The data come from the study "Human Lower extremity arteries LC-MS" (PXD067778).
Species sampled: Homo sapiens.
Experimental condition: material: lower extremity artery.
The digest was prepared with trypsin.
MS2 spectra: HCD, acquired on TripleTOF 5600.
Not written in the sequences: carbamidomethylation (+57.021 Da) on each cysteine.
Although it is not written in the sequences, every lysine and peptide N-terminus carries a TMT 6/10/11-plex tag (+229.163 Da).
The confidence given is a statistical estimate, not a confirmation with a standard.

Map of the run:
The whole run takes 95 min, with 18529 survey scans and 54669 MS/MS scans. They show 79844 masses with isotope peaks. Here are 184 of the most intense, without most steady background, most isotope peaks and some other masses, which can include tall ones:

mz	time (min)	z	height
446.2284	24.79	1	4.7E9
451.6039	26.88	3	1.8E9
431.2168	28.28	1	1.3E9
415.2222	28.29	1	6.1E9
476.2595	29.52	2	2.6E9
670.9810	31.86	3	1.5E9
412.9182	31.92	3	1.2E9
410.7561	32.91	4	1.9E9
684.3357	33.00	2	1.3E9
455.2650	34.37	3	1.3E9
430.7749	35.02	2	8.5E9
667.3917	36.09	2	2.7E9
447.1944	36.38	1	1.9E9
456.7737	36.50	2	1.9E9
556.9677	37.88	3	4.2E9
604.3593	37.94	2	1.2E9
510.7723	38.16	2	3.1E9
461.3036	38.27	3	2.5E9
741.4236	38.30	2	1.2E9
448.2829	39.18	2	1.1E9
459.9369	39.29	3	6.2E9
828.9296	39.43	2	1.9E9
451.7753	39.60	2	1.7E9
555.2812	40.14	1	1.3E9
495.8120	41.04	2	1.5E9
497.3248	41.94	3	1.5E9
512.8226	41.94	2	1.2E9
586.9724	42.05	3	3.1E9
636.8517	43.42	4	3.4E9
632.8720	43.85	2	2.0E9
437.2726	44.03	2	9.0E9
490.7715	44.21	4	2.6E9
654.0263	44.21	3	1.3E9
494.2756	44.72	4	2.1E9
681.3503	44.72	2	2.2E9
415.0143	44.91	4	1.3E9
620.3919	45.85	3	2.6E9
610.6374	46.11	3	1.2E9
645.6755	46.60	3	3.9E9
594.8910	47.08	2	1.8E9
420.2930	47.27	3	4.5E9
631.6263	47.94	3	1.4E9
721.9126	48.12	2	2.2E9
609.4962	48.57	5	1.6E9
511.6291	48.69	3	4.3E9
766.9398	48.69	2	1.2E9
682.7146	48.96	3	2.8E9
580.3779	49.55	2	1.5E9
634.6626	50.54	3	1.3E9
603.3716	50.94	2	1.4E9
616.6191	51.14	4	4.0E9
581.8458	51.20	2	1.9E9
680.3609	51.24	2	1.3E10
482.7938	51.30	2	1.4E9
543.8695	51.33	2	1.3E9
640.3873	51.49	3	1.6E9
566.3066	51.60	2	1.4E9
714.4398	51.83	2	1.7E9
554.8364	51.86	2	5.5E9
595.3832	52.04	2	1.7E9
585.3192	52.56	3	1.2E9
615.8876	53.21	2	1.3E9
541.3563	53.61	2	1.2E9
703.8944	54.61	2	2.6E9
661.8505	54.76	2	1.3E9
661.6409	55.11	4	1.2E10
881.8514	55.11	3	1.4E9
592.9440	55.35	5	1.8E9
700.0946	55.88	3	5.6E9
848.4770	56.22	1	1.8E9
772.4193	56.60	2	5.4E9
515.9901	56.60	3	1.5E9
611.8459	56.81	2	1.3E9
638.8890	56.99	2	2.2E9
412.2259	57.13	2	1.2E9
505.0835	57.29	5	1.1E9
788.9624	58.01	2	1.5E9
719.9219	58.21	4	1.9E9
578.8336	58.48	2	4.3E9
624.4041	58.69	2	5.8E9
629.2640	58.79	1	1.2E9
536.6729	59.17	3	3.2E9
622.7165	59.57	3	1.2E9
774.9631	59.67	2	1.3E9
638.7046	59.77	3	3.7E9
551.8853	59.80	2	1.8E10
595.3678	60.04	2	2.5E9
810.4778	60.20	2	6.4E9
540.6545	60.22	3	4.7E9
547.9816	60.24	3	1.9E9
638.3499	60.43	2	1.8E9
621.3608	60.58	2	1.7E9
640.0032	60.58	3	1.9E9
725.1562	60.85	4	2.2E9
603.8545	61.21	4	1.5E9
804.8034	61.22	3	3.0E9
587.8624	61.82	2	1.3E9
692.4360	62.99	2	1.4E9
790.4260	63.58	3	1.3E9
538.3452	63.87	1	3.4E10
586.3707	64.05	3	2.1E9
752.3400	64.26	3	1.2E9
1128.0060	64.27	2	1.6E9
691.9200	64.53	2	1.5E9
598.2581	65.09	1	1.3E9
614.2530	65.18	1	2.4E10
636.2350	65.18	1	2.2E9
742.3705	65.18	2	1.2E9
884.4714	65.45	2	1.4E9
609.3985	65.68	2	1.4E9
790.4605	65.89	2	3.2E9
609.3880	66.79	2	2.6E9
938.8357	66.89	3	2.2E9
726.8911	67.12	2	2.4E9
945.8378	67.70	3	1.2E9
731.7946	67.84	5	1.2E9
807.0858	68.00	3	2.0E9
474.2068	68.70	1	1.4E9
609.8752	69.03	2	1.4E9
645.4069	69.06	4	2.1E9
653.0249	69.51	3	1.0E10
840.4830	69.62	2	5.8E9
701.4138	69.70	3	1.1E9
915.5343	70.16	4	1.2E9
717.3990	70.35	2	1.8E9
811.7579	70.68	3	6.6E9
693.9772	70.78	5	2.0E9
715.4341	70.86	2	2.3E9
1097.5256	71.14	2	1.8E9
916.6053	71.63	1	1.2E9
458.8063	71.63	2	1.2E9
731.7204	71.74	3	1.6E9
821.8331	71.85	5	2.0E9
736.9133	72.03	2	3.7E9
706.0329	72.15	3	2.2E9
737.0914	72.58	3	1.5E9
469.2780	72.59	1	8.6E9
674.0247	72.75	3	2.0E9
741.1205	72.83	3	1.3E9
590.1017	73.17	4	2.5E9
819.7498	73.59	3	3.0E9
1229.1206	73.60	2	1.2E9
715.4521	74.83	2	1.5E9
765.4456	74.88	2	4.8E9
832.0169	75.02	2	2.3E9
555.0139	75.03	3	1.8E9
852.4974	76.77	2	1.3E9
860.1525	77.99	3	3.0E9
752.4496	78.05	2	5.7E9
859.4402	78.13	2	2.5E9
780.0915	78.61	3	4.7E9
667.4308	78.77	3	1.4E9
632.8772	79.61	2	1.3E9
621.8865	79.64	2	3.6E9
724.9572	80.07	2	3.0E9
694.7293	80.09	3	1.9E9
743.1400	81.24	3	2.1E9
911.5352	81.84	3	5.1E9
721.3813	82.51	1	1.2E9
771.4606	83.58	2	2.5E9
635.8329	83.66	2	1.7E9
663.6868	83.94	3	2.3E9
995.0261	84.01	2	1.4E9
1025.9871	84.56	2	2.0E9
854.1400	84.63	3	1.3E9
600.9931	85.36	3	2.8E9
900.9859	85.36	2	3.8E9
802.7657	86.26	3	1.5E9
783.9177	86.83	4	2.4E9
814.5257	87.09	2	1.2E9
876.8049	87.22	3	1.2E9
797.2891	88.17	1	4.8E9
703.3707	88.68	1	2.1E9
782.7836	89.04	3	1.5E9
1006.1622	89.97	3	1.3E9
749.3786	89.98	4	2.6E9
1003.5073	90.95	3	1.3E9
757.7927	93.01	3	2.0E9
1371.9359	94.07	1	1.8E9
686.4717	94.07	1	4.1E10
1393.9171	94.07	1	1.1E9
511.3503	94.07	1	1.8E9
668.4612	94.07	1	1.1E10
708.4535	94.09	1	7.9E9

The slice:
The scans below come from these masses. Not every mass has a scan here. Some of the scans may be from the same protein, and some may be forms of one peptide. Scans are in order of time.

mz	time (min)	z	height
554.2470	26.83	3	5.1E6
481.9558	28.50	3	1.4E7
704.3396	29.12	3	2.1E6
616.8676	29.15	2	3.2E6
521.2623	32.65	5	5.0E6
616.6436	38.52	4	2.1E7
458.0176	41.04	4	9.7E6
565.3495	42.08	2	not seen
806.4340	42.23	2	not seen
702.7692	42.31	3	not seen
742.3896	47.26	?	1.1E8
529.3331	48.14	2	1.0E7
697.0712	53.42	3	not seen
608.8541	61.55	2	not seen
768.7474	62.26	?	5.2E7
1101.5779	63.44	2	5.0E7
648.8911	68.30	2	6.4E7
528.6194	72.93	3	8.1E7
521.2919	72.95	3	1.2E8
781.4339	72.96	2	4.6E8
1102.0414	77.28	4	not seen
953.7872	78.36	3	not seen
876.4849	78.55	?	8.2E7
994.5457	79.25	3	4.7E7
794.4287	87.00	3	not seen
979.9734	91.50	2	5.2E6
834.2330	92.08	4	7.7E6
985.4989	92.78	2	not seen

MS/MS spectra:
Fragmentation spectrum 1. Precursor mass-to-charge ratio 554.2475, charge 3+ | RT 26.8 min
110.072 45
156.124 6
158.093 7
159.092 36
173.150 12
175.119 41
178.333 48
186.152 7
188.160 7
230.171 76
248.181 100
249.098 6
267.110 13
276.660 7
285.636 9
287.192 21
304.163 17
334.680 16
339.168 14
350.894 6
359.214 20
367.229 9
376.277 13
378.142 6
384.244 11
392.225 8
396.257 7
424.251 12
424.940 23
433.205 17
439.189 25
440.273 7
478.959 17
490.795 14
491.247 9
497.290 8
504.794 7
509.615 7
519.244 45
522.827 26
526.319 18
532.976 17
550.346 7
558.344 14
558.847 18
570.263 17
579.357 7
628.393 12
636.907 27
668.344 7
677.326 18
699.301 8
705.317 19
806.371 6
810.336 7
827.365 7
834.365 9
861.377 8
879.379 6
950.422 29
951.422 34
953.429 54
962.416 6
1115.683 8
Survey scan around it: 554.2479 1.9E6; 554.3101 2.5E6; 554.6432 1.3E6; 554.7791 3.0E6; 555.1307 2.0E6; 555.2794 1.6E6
Proposed sequence: ECWEQEHEER
Match confidence: almost certain, 99%
Fragment assignments: intact tag = 230.171; H immonium = 110.072; b2 = 519.244; y1 = 175.119; W immonium = 159.092; b1 = 359.214; b3 = 705.317; a3 = 677.326; y3 = 433.205; y4 = 570.263; y2 = 304.163; a2 = 491.247; y4^2+ = 285.636; b4 = 834.365; y5 = 699.301; y6 = 827.365; y1-17 = 158.093; y6-17 = 810.336; b5 = 962.416; a4 = 806.371

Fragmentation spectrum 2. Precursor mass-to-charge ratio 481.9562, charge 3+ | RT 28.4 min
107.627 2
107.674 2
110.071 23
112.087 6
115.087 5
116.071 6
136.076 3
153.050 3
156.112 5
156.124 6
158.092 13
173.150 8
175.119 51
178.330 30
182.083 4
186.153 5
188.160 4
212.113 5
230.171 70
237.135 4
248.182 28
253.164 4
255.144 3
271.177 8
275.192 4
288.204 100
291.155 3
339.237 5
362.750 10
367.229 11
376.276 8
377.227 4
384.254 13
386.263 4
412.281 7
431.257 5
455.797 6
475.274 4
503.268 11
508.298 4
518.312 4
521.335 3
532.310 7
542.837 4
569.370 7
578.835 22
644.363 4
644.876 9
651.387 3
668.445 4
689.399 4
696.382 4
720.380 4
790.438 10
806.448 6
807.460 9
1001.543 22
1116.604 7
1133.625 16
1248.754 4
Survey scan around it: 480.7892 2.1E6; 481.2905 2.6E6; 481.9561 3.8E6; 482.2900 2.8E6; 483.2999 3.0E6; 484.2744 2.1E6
Proposed sequence: HKVSMDLR
Match confidence: almost certain, 99%
Fragment assignments: y2 = 288.204; intact tag = 230.171; y1 = 175.119; H immonium = 110.071; b6^2+ = 578.835; y1-17 = 158.092; b1 = 367.229; b2^2+ = 362.750; y2-17 = 271.177; b3^2+ = 412.281; R-17 immonium = 112.087; b4^2+ = 455.797; a1 = 339.237; y6 = 720.380

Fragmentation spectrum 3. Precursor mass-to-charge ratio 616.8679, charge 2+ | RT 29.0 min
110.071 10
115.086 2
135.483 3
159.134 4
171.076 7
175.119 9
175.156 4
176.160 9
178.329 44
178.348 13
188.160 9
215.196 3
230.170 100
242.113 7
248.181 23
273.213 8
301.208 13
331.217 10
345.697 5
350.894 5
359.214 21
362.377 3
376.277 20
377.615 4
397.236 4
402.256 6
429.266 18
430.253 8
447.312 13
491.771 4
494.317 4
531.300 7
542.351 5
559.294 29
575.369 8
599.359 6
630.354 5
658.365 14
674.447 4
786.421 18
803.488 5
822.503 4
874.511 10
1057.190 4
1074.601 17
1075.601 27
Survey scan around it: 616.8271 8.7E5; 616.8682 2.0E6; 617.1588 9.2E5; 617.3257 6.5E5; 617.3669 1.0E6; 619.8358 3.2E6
Proposed sequence: EAEVQAK
Match confidence: almost certain, 99%
Fragment assignments: intact tag = 230.170; b3 = 559.294; b1 = 359.214; y1 = 376.277; b5 = 786.421; b4 = 658.365; y2 = 447.312; a1 = 331.217; y6 = 874.511; b2 = 430.253; y3 = 575.369; a3 = 531.300; a2 = 402.256; y5 = 803.488; y4 = 674.447

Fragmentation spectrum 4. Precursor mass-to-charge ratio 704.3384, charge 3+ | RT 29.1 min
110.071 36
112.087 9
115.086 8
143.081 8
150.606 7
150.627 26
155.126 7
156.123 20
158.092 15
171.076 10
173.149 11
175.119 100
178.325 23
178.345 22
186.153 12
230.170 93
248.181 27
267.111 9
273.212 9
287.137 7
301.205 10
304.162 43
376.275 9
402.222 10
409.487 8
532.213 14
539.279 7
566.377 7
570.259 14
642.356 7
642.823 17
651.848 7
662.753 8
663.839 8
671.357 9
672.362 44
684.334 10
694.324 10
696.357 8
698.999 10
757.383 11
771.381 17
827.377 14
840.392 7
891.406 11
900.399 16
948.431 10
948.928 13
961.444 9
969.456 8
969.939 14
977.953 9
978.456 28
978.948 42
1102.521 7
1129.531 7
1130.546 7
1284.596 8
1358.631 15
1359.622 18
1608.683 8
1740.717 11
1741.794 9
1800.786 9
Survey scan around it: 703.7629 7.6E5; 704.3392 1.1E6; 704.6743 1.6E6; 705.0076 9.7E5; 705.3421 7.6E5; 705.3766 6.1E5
Relative to scan 1, the neutral mass is about 450.27 Da heavier. The peaks in common include scan 1's y1, y2, y4 and y6.
Proposed sequence: AKECWEQEHEER plus a sodium ion in place of a proton (+21.982 Da), site not determined
Match confidence: highly likely, 90%
Fragment assignments: y1 = 175.119; intact tag = 230.170; y2 = 304.162; H immonium = 110.071; b8^2+ = 771.381; b6^2+ = 642.823; y1-17 = 158.092; y6 = 827.377; y4 = 570.259; b1 = 301.205; a1 = 273.212; R-17 immonium = 112.087; y9^2+ = 662.753; y2-17 = 287.137

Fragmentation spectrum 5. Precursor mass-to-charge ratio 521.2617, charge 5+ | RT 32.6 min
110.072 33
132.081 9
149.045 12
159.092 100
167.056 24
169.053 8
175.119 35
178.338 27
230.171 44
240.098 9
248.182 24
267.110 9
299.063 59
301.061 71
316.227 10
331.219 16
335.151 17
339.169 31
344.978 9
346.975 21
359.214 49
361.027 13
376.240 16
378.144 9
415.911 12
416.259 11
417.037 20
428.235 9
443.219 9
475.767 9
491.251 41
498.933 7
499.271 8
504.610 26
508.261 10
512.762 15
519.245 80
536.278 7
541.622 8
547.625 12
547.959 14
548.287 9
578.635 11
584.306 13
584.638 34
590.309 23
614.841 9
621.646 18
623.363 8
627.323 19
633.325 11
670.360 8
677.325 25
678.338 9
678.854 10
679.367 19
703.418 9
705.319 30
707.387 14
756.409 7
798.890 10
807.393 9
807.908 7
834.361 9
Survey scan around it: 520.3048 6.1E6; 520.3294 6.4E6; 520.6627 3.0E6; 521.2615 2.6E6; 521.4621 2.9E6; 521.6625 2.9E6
Relative to scan 1, this peptide measures about 941.55 Da heavier. The peaks in common include that scan's b1, b2, b3, b4 and y1. Shifted by that mass, divided by the ion's charge: that scan's y4^2+ to 756.409 (y10^2+ here).
Proposed sequence: ECWEQEHEEREAEKVR
Match confidence: almost certain, 99%
Fragment assignments: W immonium = 159.092; b2 = 519.245; b1 = 359.214; intact tag = 230.171; a2 = 491.251; y1 = 175.119; H immonium = 110.072; b3 = 705.319; y10^3+ = 504.610; a3 = 677.325; y12^3+ = 590.309; y9-17^2+ = 679.367; a1 = 331.219; y11^3+ iso1 = 547.959; y8^3+ = 415.911; y11^3+ = 547.625; y13^3+ = 633.325; y3^2+ = 316.227; b4 = 834.361; internal EH = 267.110; y8-17^2+ = 614.841; y8^2+ = 623.363; y10^2+ = 756.409

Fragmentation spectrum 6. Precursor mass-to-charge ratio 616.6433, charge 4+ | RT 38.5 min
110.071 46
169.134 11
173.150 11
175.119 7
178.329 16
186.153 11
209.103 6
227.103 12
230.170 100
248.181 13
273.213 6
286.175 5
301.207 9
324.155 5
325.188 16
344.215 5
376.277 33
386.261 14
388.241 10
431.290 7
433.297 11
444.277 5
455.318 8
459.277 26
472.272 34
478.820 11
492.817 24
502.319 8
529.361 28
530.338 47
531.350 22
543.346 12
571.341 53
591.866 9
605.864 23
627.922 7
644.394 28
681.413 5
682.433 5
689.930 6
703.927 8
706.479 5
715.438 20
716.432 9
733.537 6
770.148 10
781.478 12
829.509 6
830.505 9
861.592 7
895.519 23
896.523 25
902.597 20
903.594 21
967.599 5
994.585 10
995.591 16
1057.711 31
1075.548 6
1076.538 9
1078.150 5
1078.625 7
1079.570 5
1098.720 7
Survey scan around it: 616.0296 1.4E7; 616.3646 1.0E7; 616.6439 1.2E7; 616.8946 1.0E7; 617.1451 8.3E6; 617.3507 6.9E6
Proposed sequence: ASAAPKPEPVPVQKK
Match confidence: almost certain, 99%
Fragment assignments: intact tag = 230.170; y1 = 376.277; y5 = 1057.711; y5^2+ = 529.361; b3 = 459.277; b6^2+ = 492.817; b8^2+ = 605.864; internal PVQ = 325.188; y6^3+ = 386.261; b2 = 388.241; b1 = 301.207; b10^2+ = 703.927; y3 = 861.592; a1 = 273.213; y2 = 733.537; internal PEP = 324.155; internal PKPE = 681.413; b6-17 = 967.599

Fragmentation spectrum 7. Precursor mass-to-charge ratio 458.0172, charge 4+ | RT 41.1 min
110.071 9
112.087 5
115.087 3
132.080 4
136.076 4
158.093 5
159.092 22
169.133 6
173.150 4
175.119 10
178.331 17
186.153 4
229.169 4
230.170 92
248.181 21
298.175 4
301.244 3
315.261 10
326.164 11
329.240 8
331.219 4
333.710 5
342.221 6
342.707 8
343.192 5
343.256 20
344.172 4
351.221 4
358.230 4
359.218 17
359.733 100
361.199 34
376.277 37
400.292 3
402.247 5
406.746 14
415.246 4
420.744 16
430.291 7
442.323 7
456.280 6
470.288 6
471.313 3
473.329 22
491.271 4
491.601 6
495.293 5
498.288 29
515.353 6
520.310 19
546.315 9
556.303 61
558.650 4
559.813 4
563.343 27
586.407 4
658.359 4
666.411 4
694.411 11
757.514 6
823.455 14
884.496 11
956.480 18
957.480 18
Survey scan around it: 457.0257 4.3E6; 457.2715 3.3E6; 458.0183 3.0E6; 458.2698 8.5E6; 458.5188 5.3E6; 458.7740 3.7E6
Proposed sequence: ERPVEVGDWRK
Match confidence: almost certain, 99%
Fragment assignments: y3^2+ = 359.733; intact tag = 230.170; b8^2+ = 556.303; y1 = 376.277; b2-17 = 498.288; W immonium = 159.092; b1 = 359.218; b5^2+ = 420.744; b5-17 = 823.455; b4-17 = 694.411; y2-17 = 515.353; R-17 immonium = 112.087; y6^2+ = 495.293; b3-17^2+ = 298.175; y7^2+ = 559.813; y3-17^2+ = 351.221; a1 = 331.219

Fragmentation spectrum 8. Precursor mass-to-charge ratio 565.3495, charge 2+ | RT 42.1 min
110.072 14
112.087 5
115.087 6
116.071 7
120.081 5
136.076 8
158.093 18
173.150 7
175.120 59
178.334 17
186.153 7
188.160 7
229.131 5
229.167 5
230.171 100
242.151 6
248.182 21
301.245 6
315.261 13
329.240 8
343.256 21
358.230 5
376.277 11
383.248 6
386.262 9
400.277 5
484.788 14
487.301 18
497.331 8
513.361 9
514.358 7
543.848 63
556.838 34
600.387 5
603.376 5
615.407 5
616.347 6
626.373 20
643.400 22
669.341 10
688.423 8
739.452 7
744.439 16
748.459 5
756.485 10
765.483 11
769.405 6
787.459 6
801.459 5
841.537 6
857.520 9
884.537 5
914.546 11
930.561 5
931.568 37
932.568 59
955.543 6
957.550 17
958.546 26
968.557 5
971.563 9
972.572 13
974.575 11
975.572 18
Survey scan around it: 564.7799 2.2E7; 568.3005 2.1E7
Proposed sequence: VALVTGANR
Match confidence: highly likely, 95%
Fragment assignments: intact tag = 230.171; y1 = 175.120; prec-17^2+ = 556.838; y1-17 = 158.093; b3 = 513.361; b1 = 329.240; a1 = 301.245; b7 = 841.537; R-17 immonium = 112.087; b2 = 400.277; y8 = 801.459

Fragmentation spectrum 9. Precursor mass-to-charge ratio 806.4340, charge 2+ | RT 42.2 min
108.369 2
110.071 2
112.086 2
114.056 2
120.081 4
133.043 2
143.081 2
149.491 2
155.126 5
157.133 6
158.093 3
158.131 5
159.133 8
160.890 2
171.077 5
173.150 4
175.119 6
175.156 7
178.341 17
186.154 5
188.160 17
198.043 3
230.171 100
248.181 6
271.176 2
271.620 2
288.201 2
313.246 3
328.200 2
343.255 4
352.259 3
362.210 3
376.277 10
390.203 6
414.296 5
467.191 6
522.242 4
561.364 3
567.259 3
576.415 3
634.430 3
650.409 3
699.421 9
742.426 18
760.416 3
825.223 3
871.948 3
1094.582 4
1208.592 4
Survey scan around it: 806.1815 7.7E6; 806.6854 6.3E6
Proposed sequence: not identified

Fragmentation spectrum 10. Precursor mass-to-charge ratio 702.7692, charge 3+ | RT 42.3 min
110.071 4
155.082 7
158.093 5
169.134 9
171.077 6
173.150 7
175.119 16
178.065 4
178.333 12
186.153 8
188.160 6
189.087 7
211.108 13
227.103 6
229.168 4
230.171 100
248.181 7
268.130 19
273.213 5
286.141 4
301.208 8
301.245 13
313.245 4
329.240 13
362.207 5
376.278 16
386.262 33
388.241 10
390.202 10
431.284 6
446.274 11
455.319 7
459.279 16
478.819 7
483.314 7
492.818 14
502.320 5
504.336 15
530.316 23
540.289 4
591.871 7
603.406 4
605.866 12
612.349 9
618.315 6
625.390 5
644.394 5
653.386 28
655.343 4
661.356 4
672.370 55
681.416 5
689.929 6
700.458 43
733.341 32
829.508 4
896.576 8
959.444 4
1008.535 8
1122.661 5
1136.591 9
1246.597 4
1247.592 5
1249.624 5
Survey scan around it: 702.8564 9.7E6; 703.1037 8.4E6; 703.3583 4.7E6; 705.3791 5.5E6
Compared with scan 6, this peptide measures about 357.26 Da lighter. The peaks in common include that scan's b1, b2, b3, b6^2+, b8^2+ and y1. Moved by the same mass: that scan's y3 to 504.336 (y2 here), y5 to 700.458 (y4 here).
Proposed sequence: ASAAPKPEPVPVQK
Match confidence: almost certain, 99%
Fragment assignments: intact tag = 230.171; y4 = 700.458; b4 = 530.316; b3 = 459.279; y1 = 376.278; y2 = 504.336; b6^2+ = 492.818; b8^2+ = 605.866; b2 = 388.241; y6 = 896.576; b1 = 301.208; a3 = 431.284; a1 = 273.213; a4 = 502.320; internal PKPE = 681.416; y3 = 603.406
Further peaks fit a co-eluting peptide: CVEDPETGLR, 2+, precursor 702.86. Ions: y1 = 175.119; y4 = 446.274; b3 = 618.315; y6 = 672.370; b4 = 733.341; b6 = 959.444

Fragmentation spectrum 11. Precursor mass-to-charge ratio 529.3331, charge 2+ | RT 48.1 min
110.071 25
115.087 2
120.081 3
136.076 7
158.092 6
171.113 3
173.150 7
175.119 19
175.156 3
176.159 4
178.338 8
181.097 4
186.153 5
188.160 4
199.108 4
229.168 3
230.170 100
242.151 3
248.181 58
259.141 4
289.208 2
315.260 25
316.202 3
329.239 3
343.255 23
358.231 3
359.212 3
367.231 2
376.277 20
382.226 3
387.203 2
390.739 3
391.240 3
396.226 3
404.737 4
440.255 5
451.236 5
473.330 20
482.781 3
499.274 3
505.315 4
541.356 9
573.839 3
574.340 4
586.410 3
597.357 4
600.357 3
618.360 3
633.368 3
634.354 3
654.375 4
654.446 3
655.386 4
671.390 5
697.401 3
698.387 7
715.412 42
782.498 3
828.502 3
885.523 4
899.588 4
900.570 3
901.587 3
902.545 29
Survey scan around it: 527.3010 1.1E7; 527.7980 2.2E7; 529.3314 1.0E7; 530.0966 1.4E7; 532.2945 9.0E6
Proposed sequence: IPTLQTR
Match confidence: almost certain, 99%
Fragment assignments: intact tag = 230.170; y6 = 715.412; a1 = 315.260; b1 = 343.255; y1 = 175.119; b3 = 541.356; y6-17 = 698.387; y1-17 = 158.092; y2-17 = 259.141; b5 = 782.498; b4 = 654.446; y6-18 = 697.401; y5 = 618.360; y3-17 = 387.203

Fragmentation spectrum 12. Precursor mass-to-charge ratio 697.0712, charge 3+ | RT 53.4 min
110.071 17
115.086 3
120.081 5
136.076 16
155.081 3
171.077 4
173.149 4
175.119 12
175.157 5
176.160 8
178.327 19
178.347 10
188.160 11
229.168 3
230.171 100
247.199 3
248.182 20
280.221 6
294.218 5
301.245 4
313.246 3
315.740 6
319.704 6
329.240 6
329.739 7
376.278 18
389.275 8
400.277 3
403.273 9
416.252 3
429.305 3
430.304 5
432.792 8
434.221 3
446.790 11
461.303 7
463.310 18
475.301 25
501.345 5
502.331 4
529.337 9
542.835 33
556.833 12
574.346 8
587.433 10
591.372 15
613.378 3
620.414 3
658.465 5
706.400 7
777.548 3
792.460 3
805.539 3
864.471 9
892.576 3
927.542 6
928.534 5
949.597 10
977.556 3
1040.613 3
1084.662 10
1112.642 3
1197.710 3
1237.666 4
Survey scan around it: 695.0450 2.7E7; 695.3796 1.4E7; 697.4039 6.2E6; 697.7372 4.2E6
Proposed sequence: KAFSGYLGTDQSK
Match confidence: almost certain, 99%
Fragment assignments: intact tag = 230.171; b5^2+ = 475.301; y2 = 463.310; y1 = 376.278; Y immonium = 136.076; y3 = 591.372; b6^2+ = 556.833; b4^2+ = 446.790; b1 = 587.433; b5 = 949.597; b3^2+ = 403.273; y6 = 864.471; y3-17 = 574.346; y4 = 706.400; b2^2+ = 329.739; b2 = 658.465; b1^2+ = 294.218; F immonium = 120.081; b4 = 892.576; b3 = 805.539; b7^2+ = 613.378; y7 = 977.556; a3 = 777.548

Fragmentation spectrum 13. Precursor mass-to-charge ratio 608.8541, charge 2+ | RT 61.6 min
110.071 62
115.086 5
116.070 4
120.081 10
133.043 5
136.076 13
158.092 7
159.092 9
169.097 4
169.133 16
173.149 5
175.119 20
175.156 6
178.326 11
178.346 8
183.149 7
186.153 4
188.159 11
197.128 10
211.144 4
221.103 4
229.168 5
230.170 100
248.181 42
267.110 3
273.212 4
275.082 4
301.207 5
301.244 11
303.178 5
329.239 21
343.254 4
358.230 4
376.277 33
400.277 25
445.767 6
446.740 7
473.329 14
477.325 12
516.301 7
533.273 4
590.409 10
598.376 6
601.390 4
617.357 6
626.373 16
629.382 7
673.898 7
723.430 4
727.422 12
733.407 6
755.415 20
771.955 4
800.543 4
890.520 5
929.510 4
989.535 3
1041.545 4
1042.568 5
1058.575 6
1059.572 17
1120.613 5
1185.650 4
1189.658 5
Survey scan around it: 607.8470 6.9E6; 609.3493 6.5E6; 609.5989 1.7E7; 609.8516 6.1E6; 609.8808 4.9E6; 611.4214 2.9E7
Proposed sequence: AGASLWGGLR
Match confidence: highly likely, 90%
Fragment assignments: intact tag = 230.170; y1 = 175.119; W immonium = 159.092; b4 = 516.301; b5 = 629.382; y1-17 = 158.092; b1 = 301.207; b8 = 929.510; b2 = 358.230; a1 = 273.212; a5 = 601.390

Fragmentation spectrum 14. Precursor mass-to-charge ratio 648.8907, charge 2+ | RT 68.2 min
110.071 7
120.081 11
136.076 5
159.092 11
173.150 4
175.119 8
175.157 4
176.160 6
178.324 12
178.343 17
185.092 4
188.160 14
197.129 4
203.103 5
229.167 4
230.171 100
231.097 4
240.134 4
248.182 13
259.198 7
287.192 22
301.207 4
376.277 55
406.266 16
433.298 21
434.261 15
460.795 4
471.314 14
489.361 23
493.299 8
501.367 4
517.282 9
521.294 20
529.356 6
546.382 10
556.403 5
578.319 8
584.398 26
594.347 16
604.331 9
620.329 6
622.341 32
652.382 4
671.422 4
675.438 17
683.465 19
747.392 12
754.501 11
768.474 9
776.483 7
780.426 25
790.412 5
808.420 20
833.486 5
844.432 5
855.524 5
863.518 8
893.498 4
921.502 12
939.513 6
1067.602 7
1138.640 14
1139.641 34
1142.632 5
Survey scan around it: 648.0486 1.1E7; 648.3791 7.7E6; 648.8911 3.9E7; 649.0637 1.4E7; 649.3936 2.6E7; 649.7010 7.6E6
Proposed sequence: GFSTWLK
Match confidence: almost certain, 99%
Fragment assignments: intact tag = 230.171; y1 = 376.277; b4 = 622.341; a5 = 780.426; y2 = 489.361; b1 = 287.192; b5 = 808.420; b3 = 521.294; y3 = 675.438; a4 = 594.347; a2 = 406.266; b2 = 434.261; b6 = 921.502; F immonium = 120.081; W immonium = 159.092; b4-18 = 604.331; y5 = 863.518; a3 = 493.299; y4 = 776.483; a1 = 259.198; b5-18 = 790.412
Further peaks fit a co-eluting peptide: ALGIVATTGVGTEIGK, 3+, precursor 649.06. Ions: y2 = 433.298; b3 = 471.314; y3 = 546.382; b4 = 584.398; b5 = 683.465; b6 = 754.501

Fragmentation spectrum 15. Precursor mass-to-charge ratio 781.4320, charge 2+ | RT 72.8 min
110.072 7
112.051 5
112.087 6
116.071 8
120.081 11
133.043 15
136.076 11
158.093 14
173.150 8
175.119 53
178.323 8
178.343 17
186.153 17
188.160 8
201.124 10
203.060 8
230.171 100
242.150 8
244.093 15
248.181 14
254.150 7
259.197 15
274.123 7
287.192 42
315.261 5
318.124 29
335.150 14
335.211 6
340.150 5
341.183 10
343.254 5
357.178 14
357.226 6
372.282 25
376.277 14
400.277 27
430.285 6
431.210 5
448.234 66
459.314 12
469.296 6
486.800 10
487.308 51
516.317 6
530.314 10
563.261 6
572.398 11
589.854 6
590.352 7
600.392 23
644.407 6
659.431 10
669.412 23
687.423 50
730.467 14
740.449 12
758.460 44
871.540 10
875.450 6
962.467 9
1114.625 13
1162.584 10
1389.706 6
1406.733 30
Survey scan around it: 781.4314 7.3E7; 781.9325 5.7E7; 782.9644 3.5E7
Proposed sequence: GLSLSALQDLCR
Match confidence: almost certain, 99%
Fragment assignments: intact tag = 230.171; y3 = 448.234; y1 = 175.119; b3 = 487.308; b5 = 687.423; b6 = 758.460; b1 = 287.192; y2-17 = 318.124; b2 = 400.277; a2 = 372.282; b4 = 600.392; b5-18 = 669.412; C(cam) immonium = 133.043; internal QD = 244.093; a1 = 259.197; y1-17 = 158.093; y2 = 335.150; a6 = 730.467; internal LQD = 357.178; b9 = 1114.625; b6-18 = 740.449; a3 = 459.314; a4 = 572.398; internal LS = 201.124; a5 = 659.431; b7 = 871.540; y10 = 1162.584; y8 = 962.467; internal LQ = 242.150; internal LC = 274.123; y4 = 563.261; b3-18 = 469.296; y7 = 875.450; R-17 immonium = 112.087; y3-17 = 431.210

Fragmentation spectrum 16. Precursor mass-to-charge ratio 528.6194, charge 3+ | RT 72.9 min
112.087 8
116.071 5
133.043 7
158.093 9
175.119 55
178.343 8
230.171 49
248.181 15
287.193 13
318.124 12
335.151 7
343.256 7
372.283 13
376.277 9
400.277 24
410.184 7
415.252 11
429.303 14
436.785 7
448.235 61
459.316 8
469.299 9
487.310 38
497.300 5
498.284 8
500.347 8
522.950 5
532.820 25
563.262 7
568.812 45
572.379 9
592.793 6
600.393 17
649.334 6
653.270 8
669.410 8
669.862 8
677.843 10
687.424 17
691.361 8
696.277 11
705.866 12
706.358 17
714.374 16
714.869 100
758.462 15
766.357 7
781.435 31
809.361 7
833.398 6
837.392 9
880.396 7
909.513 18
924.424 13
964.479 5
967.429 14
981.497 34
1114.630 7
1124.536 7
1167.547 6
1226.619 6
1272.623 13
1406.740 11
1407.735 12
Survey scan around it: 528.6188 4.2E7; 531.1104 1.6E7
Against scan 15, the neutral mass is about 21.99 Da heavier. The peaks in common include scan 15's b2, b3, b4, b5, b6, y1, y2 and y3.
Proposed sequence: GLSLSALQDLCR plus a sodium ion in place of a proton (+21.982 Da), site not determined
Match confidence: highly likely, 90%
Fragment assignments: y3 = 448.235; y1 = 175.119; intact tag = 230.171; b3 = 487.310; b2 = 400.277; b4 = 600.393; b5 = 687.424; b6 = 758.462; y8-17 = 967.429; b1 = 287.193; a2 = 372.283; y2-17 = 318.124; y5-17 = 696.277; b3-18 = 469.299; y1-17 = 158.093; b5-18 = 669.410; R-17 immonium = 112.087; a3 = 459.316; y2 = 335.151; C(cam) immonium = 133.043; y6-17 = 809.361; y7-17 = 880.396; y10-17 = 1167.547; y10^2+ = 592.793; y11^2+ = 649.334

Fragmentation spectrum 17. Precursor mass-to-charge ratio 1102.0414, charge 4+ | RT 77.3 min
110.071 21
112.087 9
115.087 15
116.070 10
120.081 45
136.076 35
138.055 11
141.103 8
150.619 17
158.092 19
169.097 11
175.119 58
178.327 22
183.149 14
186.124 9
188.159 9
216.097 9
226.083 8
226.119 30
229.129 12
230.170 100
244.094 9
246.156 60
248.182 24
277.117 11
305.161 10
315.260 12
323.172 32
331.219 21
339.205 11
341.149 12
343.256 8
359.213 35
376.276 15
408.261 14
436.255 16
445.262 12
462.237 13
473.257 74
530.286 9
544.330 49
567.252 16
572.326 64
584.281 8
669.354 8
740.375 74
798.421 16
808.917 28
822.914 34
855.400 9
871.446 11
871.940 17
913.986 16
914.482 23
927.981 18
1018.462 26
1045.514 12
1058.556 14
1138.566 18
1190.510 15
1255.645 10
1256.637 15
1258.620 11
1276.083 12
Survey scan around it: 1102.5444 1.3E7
Proposed sequence: ENVPENSRPATGYPLPPQIFNESQYRGDYDAFFEAR isolated at M+1
Match confidence: more likely than not, 75%
Other candidates: ENVPENSRPATGYPLPPQIFN[+0.9840]ESQYRGDYDAFFEAR - less likely, 10%
A deamidated peptide is hard to tell from a heavier isotope of the unmodified one.
Fragment assignments for the leading candidate: intact tag = 230.170; y6 = 740.375; b2 = 473.257; b3 = 572.326; y2 = 246.156; y1 = 175.119; a3 = 544.330; F immonium = 120.081; Y immonium = 136.076; b1 = 359.213; b13^2+ = 822.914; internal PPQ = 323.172; internal PQ = 226.119; y8 = 1018.462; a1 = 331.219; y1-17 = 158.092; b8-17 = 1138.566; b15^2+ = 927.981; b14^2+ iso1 = 871.940; b5 = 798.421; y9^2+ = 567.252; internal LPPQ = 436.255; y10 = 1190.510; y2-17 = 229.129; internal PEN = 341.149; a2 = 445.262; internal FE = 277.117; b14^2+ = 871.446; internal PA = 169.097; internal PQI = 339.205; R-17 immonium = 112.087; internal EN = 244.094; y7 = 855.400; internal SQ = 216.097; internal PENSR = 584.281; internal PA-28 = 141.103; internal EN-18 = 226.083

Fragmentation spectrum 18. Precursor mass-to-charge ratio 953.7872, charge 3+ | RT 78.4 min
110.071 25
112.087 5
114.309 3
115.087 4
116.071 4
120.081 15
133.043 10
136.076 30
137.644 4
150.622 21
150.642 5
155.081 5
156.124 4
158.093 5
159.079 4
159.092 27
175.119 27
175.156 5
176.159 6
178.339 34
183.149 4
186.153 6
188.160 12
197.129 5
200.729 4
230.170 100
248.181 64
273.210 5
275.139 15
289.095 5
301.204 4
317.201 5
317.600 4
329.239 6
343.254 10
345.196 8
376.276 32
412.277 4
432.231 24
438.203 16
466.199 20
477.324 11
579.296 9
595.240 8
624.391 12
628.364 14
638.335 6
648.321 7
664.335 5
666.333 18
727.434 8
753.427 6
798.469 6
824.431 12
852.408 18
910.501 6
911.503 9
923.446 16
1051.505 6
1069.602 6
Proposed sequence: SDFSWAAGQGYCQGGFSAEFTK
Match confidence: almost certain, 99%
Fragment assignments: intact tag = 230.170; y1 = 376.276; Y immonium = 136.076; W immonium = 159.092; b2 = 432.231; b4 = 666.333; b5 = 852.408; b6 = 923.446; F immonium = 120.081; y3 = 624.391; y2 = 477.324; C(cam) immonium = 133.043; b3 = 579.296; y6 = 911.503; b4-18 = 648.321; b8 = 1051.505; y4 = 753.427; a4 = 638.335; b1 = 317.201

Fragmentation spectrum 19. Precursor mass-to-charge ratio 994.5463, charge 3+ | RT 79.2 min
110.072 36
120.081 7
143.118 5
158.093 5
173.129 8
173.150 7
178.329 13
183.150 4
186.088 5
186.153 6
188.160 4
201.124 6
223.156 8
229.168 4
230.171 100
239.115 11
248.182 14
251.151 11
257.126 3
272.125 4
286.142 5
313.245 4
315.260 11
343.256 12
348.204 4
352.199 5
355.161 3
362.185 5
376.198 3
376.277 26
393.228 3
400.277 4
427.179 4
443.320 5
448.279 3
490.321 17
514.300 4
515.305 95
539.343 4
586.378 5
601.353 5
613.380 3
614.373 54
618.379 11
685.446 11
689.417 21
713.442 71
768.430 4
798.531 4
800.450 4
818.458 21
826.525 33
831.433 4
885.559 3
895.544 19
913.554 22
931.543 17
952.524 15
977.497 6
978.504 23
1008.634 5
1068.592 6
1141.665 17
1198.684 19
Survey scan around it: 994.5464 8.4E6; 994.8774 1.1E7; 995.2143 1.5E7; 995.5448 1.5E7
Proposed sequence: IGDVVLSIDGINAQGMTHLEAQNK
Match confidence: almost certain, 99%
Fragment assignments: intact tag = 230.171; b3 = 515.305; b5 = 713.442; b4 = 614.373; H immonium = 110.072; b6 = 826.525; y1 = 376.277; y16^2+ = 978.504; b7 = 913.554; y5 = 818.458; y4 = 689.417; b10 = 1198.684; b7-18 = 895.544; b9 = 1141.665; y2 = 490.321; y6 = 931.543; b1 = 343.256; a1 = 315.260; a5 = 685.446; internal HL = 251.151; y3 = 618.379; internal TH = 239.115; internal HL-28 = 223.156; internal LS-28 = 173.129; internal LS = 201.124; a4 = 586.378; y3-17 = 601.353; internal IDG = 286.142; internal THL = 352.199; b8-18 = 1008.634; internal NA = 186.088; internal NA-28 = 158.093; b2 = 400.277; y5-18 = 800.450; internal GDV = 272.125; a6 = 798.531; internal GMTH = 427.179; a7 = 885.559; internal AQG = 257.126

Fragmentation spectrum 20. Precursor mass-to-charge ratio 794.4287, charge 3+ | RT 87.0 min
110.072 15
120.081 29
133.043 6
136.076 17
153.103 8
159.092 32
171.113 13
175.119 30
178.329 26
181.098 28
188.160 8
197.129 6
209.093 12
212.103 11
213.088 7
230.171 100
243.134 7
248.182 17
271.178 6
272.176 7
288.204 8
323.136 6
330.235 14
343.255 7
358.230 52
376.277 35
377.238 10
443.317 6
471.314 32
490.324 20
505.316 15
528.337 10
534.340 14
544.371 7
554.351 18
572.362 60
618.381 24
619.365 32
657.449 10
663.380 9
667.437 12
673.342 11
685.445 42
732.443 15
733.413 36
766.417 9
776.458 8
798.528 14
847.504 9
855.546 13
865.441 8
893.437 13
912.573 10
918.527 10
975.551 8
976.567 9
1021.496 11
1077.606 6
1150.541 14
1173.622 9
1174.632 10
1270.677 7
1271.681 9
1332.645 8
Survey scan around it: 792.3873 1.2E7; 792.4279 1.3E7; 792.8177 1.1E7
Proposed sequence: FLQDCQELSLWINEK
Match confidence: almost certain, 99%
Fragment assignments: intact tag = 230.171; b4 = 733.413; y1 = 376.277; y3 = 619.365; W immonium = 159.092; F immonium = 120.081; b3 = 618.381; b2 = 490.324; y4 = 732.443; y2 = 505.316; b7 = 1150.541; b5 = 893.437; b6 = 1021.496; y5 = 918.527; b1 = 377.238; b9-18 = 1332.645; a5 = 865.441; C(cam) immonium = 133.043

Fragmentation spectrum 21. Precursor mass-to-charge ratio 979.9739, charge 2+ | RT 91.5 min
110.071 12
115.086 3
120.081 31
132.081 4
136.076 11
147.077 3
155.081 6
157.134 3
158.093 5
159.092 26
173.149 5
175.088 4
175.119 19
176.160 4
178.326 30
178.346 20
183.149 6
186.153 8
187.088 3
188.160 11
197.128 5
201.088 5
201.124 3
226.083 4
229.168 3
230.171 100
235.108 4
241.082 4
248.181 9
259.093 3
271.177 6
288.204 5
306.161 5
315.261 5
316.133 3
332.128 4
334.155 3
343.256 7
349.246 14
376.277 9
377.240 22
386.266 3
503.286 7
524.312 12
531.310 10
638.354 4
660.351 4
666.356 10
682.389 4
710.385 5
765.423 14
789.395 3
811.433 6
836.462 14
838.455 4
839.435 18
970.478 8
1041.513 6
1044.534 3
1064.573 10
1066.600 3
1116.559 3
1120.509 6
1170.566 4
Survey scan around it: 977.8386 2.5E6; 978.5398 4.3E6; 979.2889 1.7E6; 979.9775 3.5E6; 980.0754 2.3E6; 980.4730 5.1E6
Proposed sequence: FFWEMAEEEGWIR
Match confidence: almost certain, 99%
Fragment assignments: intact tag = 230.171; F immonium = 120.081; W immonium = 159.092; b1 = 377.240; y1 = 175.119; b4 = 839.435; a1 = 349.246; b2 = 524.312; y4 = 531.310; b5 = 970.478; b6 = 1041.513; y2-17 = 271.177; y9 = 1120.509; y2 = 288.204; y1-17 = 158.093; b3 = 710.385; b7 = 1170.566; a3 = 682.389; internal EMA = 332.128; y5 = 660.351; y6 = 789.395

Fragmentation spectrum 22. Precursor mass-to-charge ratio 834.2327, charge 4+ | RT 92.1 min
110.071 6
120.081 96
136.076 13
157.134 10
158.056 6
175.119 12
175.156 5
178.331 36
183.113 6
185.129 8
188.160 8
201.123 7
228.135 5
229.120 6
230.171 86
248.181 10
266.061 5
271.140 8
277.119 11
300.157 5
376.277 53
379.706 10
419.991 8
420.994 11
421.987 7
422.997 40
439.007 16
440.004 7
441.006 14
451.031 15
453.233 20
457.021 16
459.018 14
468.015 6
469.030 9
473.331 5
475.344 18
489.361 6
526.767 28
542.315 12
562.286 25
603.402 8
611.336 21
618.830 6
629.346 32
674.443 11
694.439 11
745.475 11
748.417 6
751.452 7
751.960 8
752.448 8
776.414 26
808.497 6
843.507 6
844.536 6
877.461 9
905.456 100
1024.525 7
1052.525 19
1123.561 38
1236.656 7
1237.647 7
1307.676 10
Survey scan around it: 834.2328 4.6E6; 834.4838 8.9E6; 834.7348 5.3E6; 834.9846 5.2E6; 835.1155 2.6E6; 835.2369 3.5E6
Proposed sequence: GPGTSFEFALAIVEALNGKEVAAQVK
Match confidence: almost certain, 99%
Fragment assignments: b7 = 905.456; F immonium = 120.081; intact tag = 230.171; y1 = 376.277; b9 = 1123.561; b5 = 629.346; b6 = 776.414; b5-18 = 611.336; b8 = 1052.525; y2 = 475.344; b4 = 542.315; y9^2+ = 694.439; internal FE = 277.119; y5 = 745.475; y4 = 674.443; internal AL-28 = 157.134; b11 = 1307.676; a7 = 877.461; y10^2+ iso1 = 751.960; y3 = 603.402; internal AAQ = 271.140; internal AL = 185.129; b10 = 1236.656; internal VE-28 = 201.123; a8 = 1024.525; y10^2+ = 751.452; y6 = 844.536; a6 = 748.417; y12^2+ = 843.507; internal VE = 229.120; internal LN = 228.135; internal VEA = 300.157

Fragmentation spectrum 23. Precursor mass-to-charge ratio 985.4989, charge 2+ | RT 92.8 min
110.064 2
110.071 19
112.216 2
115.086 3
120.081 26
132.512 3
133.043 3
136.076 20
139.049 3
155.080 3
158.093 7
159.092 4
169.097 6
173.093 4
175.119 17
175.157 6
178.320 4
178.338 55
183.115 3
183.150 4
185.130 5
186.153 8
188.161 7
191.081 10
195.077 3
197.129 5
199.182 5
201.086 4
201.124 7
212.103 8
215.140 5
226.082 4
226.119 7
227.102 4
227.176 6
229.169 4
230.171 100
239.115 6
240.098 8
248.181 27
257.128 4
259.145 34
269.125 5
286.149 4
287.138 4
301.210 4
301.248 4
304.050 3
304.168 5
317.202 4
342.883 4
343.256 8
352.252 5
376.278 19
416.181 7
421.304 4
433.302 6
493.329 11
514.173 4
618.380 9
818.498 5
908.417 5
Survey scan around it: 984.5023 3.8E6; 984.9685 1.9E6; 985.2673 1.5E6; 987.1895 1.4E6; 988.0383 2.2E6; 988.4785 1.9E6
Proposed sequence: no reliable match

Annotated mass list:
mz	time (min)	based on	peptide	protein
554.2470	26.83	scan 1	ECWEQEHEER	TNNI1
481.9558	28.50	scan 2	HKVSMDLR	TNNI1
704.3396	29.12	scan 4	AKECWEQEHEER + a sodium ion in place of a proton (+21.982 Da) (site open)	TNNI1
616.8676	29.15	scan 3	EAEVQAK	SH3BGRL
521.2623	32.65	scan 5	ECWEQEHEEREAEKVR	TNNI1
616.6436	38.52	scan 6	ASAAPKPEPVPVQKK	a variant or close relative of PDLIM5
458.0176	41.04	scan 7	ERPVEVGDWRK	TNNI1
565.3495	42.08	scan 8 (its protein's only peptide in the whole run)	VALVTGANR	CBR3 (rests on one peptide)
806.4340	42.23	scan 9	unassigned	-
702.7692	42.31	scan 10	ASAAPKPEPVPVQK	PDLIM5
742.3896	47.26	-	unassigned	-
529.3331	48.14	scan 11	IPTLQTR	TNNI1
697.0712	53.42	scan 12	KAFSGYLGTDQSK	ESD
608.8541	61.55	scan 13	AGASLWGGLR	ITGA5
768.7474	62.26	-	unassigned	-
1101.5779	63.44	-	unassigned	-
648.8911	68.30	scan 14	GFSTWLK	MSN
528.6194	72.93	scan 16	GLSLSALQDLCR + a sodium ion in place of a proton (+21.982 Da) (site open)	TNNI1
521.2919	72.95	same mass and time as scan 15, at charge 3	GLSLSALQDLCR	TNNI1
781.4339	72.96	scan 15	GLSLSALQDLCR	TNNI1
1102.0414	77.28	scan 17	ENVPENSRPATGYPLPPQIFNESQYRGDYDAFFEAR isolated at M+1 (uncertain)	SH3BGRL
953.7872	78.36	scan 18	SDFSWAAGQGYCQGGFSAEFTK	ITGA5
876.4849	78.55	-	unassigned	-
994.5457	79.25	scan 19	IGDVVLSIDGINAQGMTHLEAQNK	PDLIM5
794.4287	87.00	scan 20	FLQDCQELSLWINEK	SPTBN1
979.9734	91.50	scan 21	FFWEMAEEEGWIR	SPTBN1
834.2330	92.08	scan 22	GPGTSFEFALAIVEALNGKEVAAQVK	PARK7
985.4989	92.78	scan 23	unassigned	-

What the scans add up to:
- Scans 1, 2, 4, 5, 7, 11, 15 and 16: 7 peptides of Troponin I, slow skeletal muscle (TNNI1, P19237). These scans cover residues 26-43, 49-67, 132-139 and 153-163 of its 187 residues.
- Scans 3 and 17: 2 peptides of Adapter SH3BGRL (SH3BGRL, O75368). These scans cover residues 51-86 and 105-111 of its 114 residues.
- Scans 6, 10 and 19: 3 peptides of PDZ and LIM domain protein 5 (PDLIM5, Q96HC4) or of its close relatives.
- Scans 13 and 18: 2 peptides of Integrin alpha-5 (ITGA5, P08648). These scans cover residues 194-215 and 739-748 of its 1049 residues.
- Scans 20 and 21: 2 peptides of Spectrin beta chain, non-erythrocytic 1 (SPTBN1, Q01082). These scans cover residues 643-655 and 1280-1294 of its 2364 residues.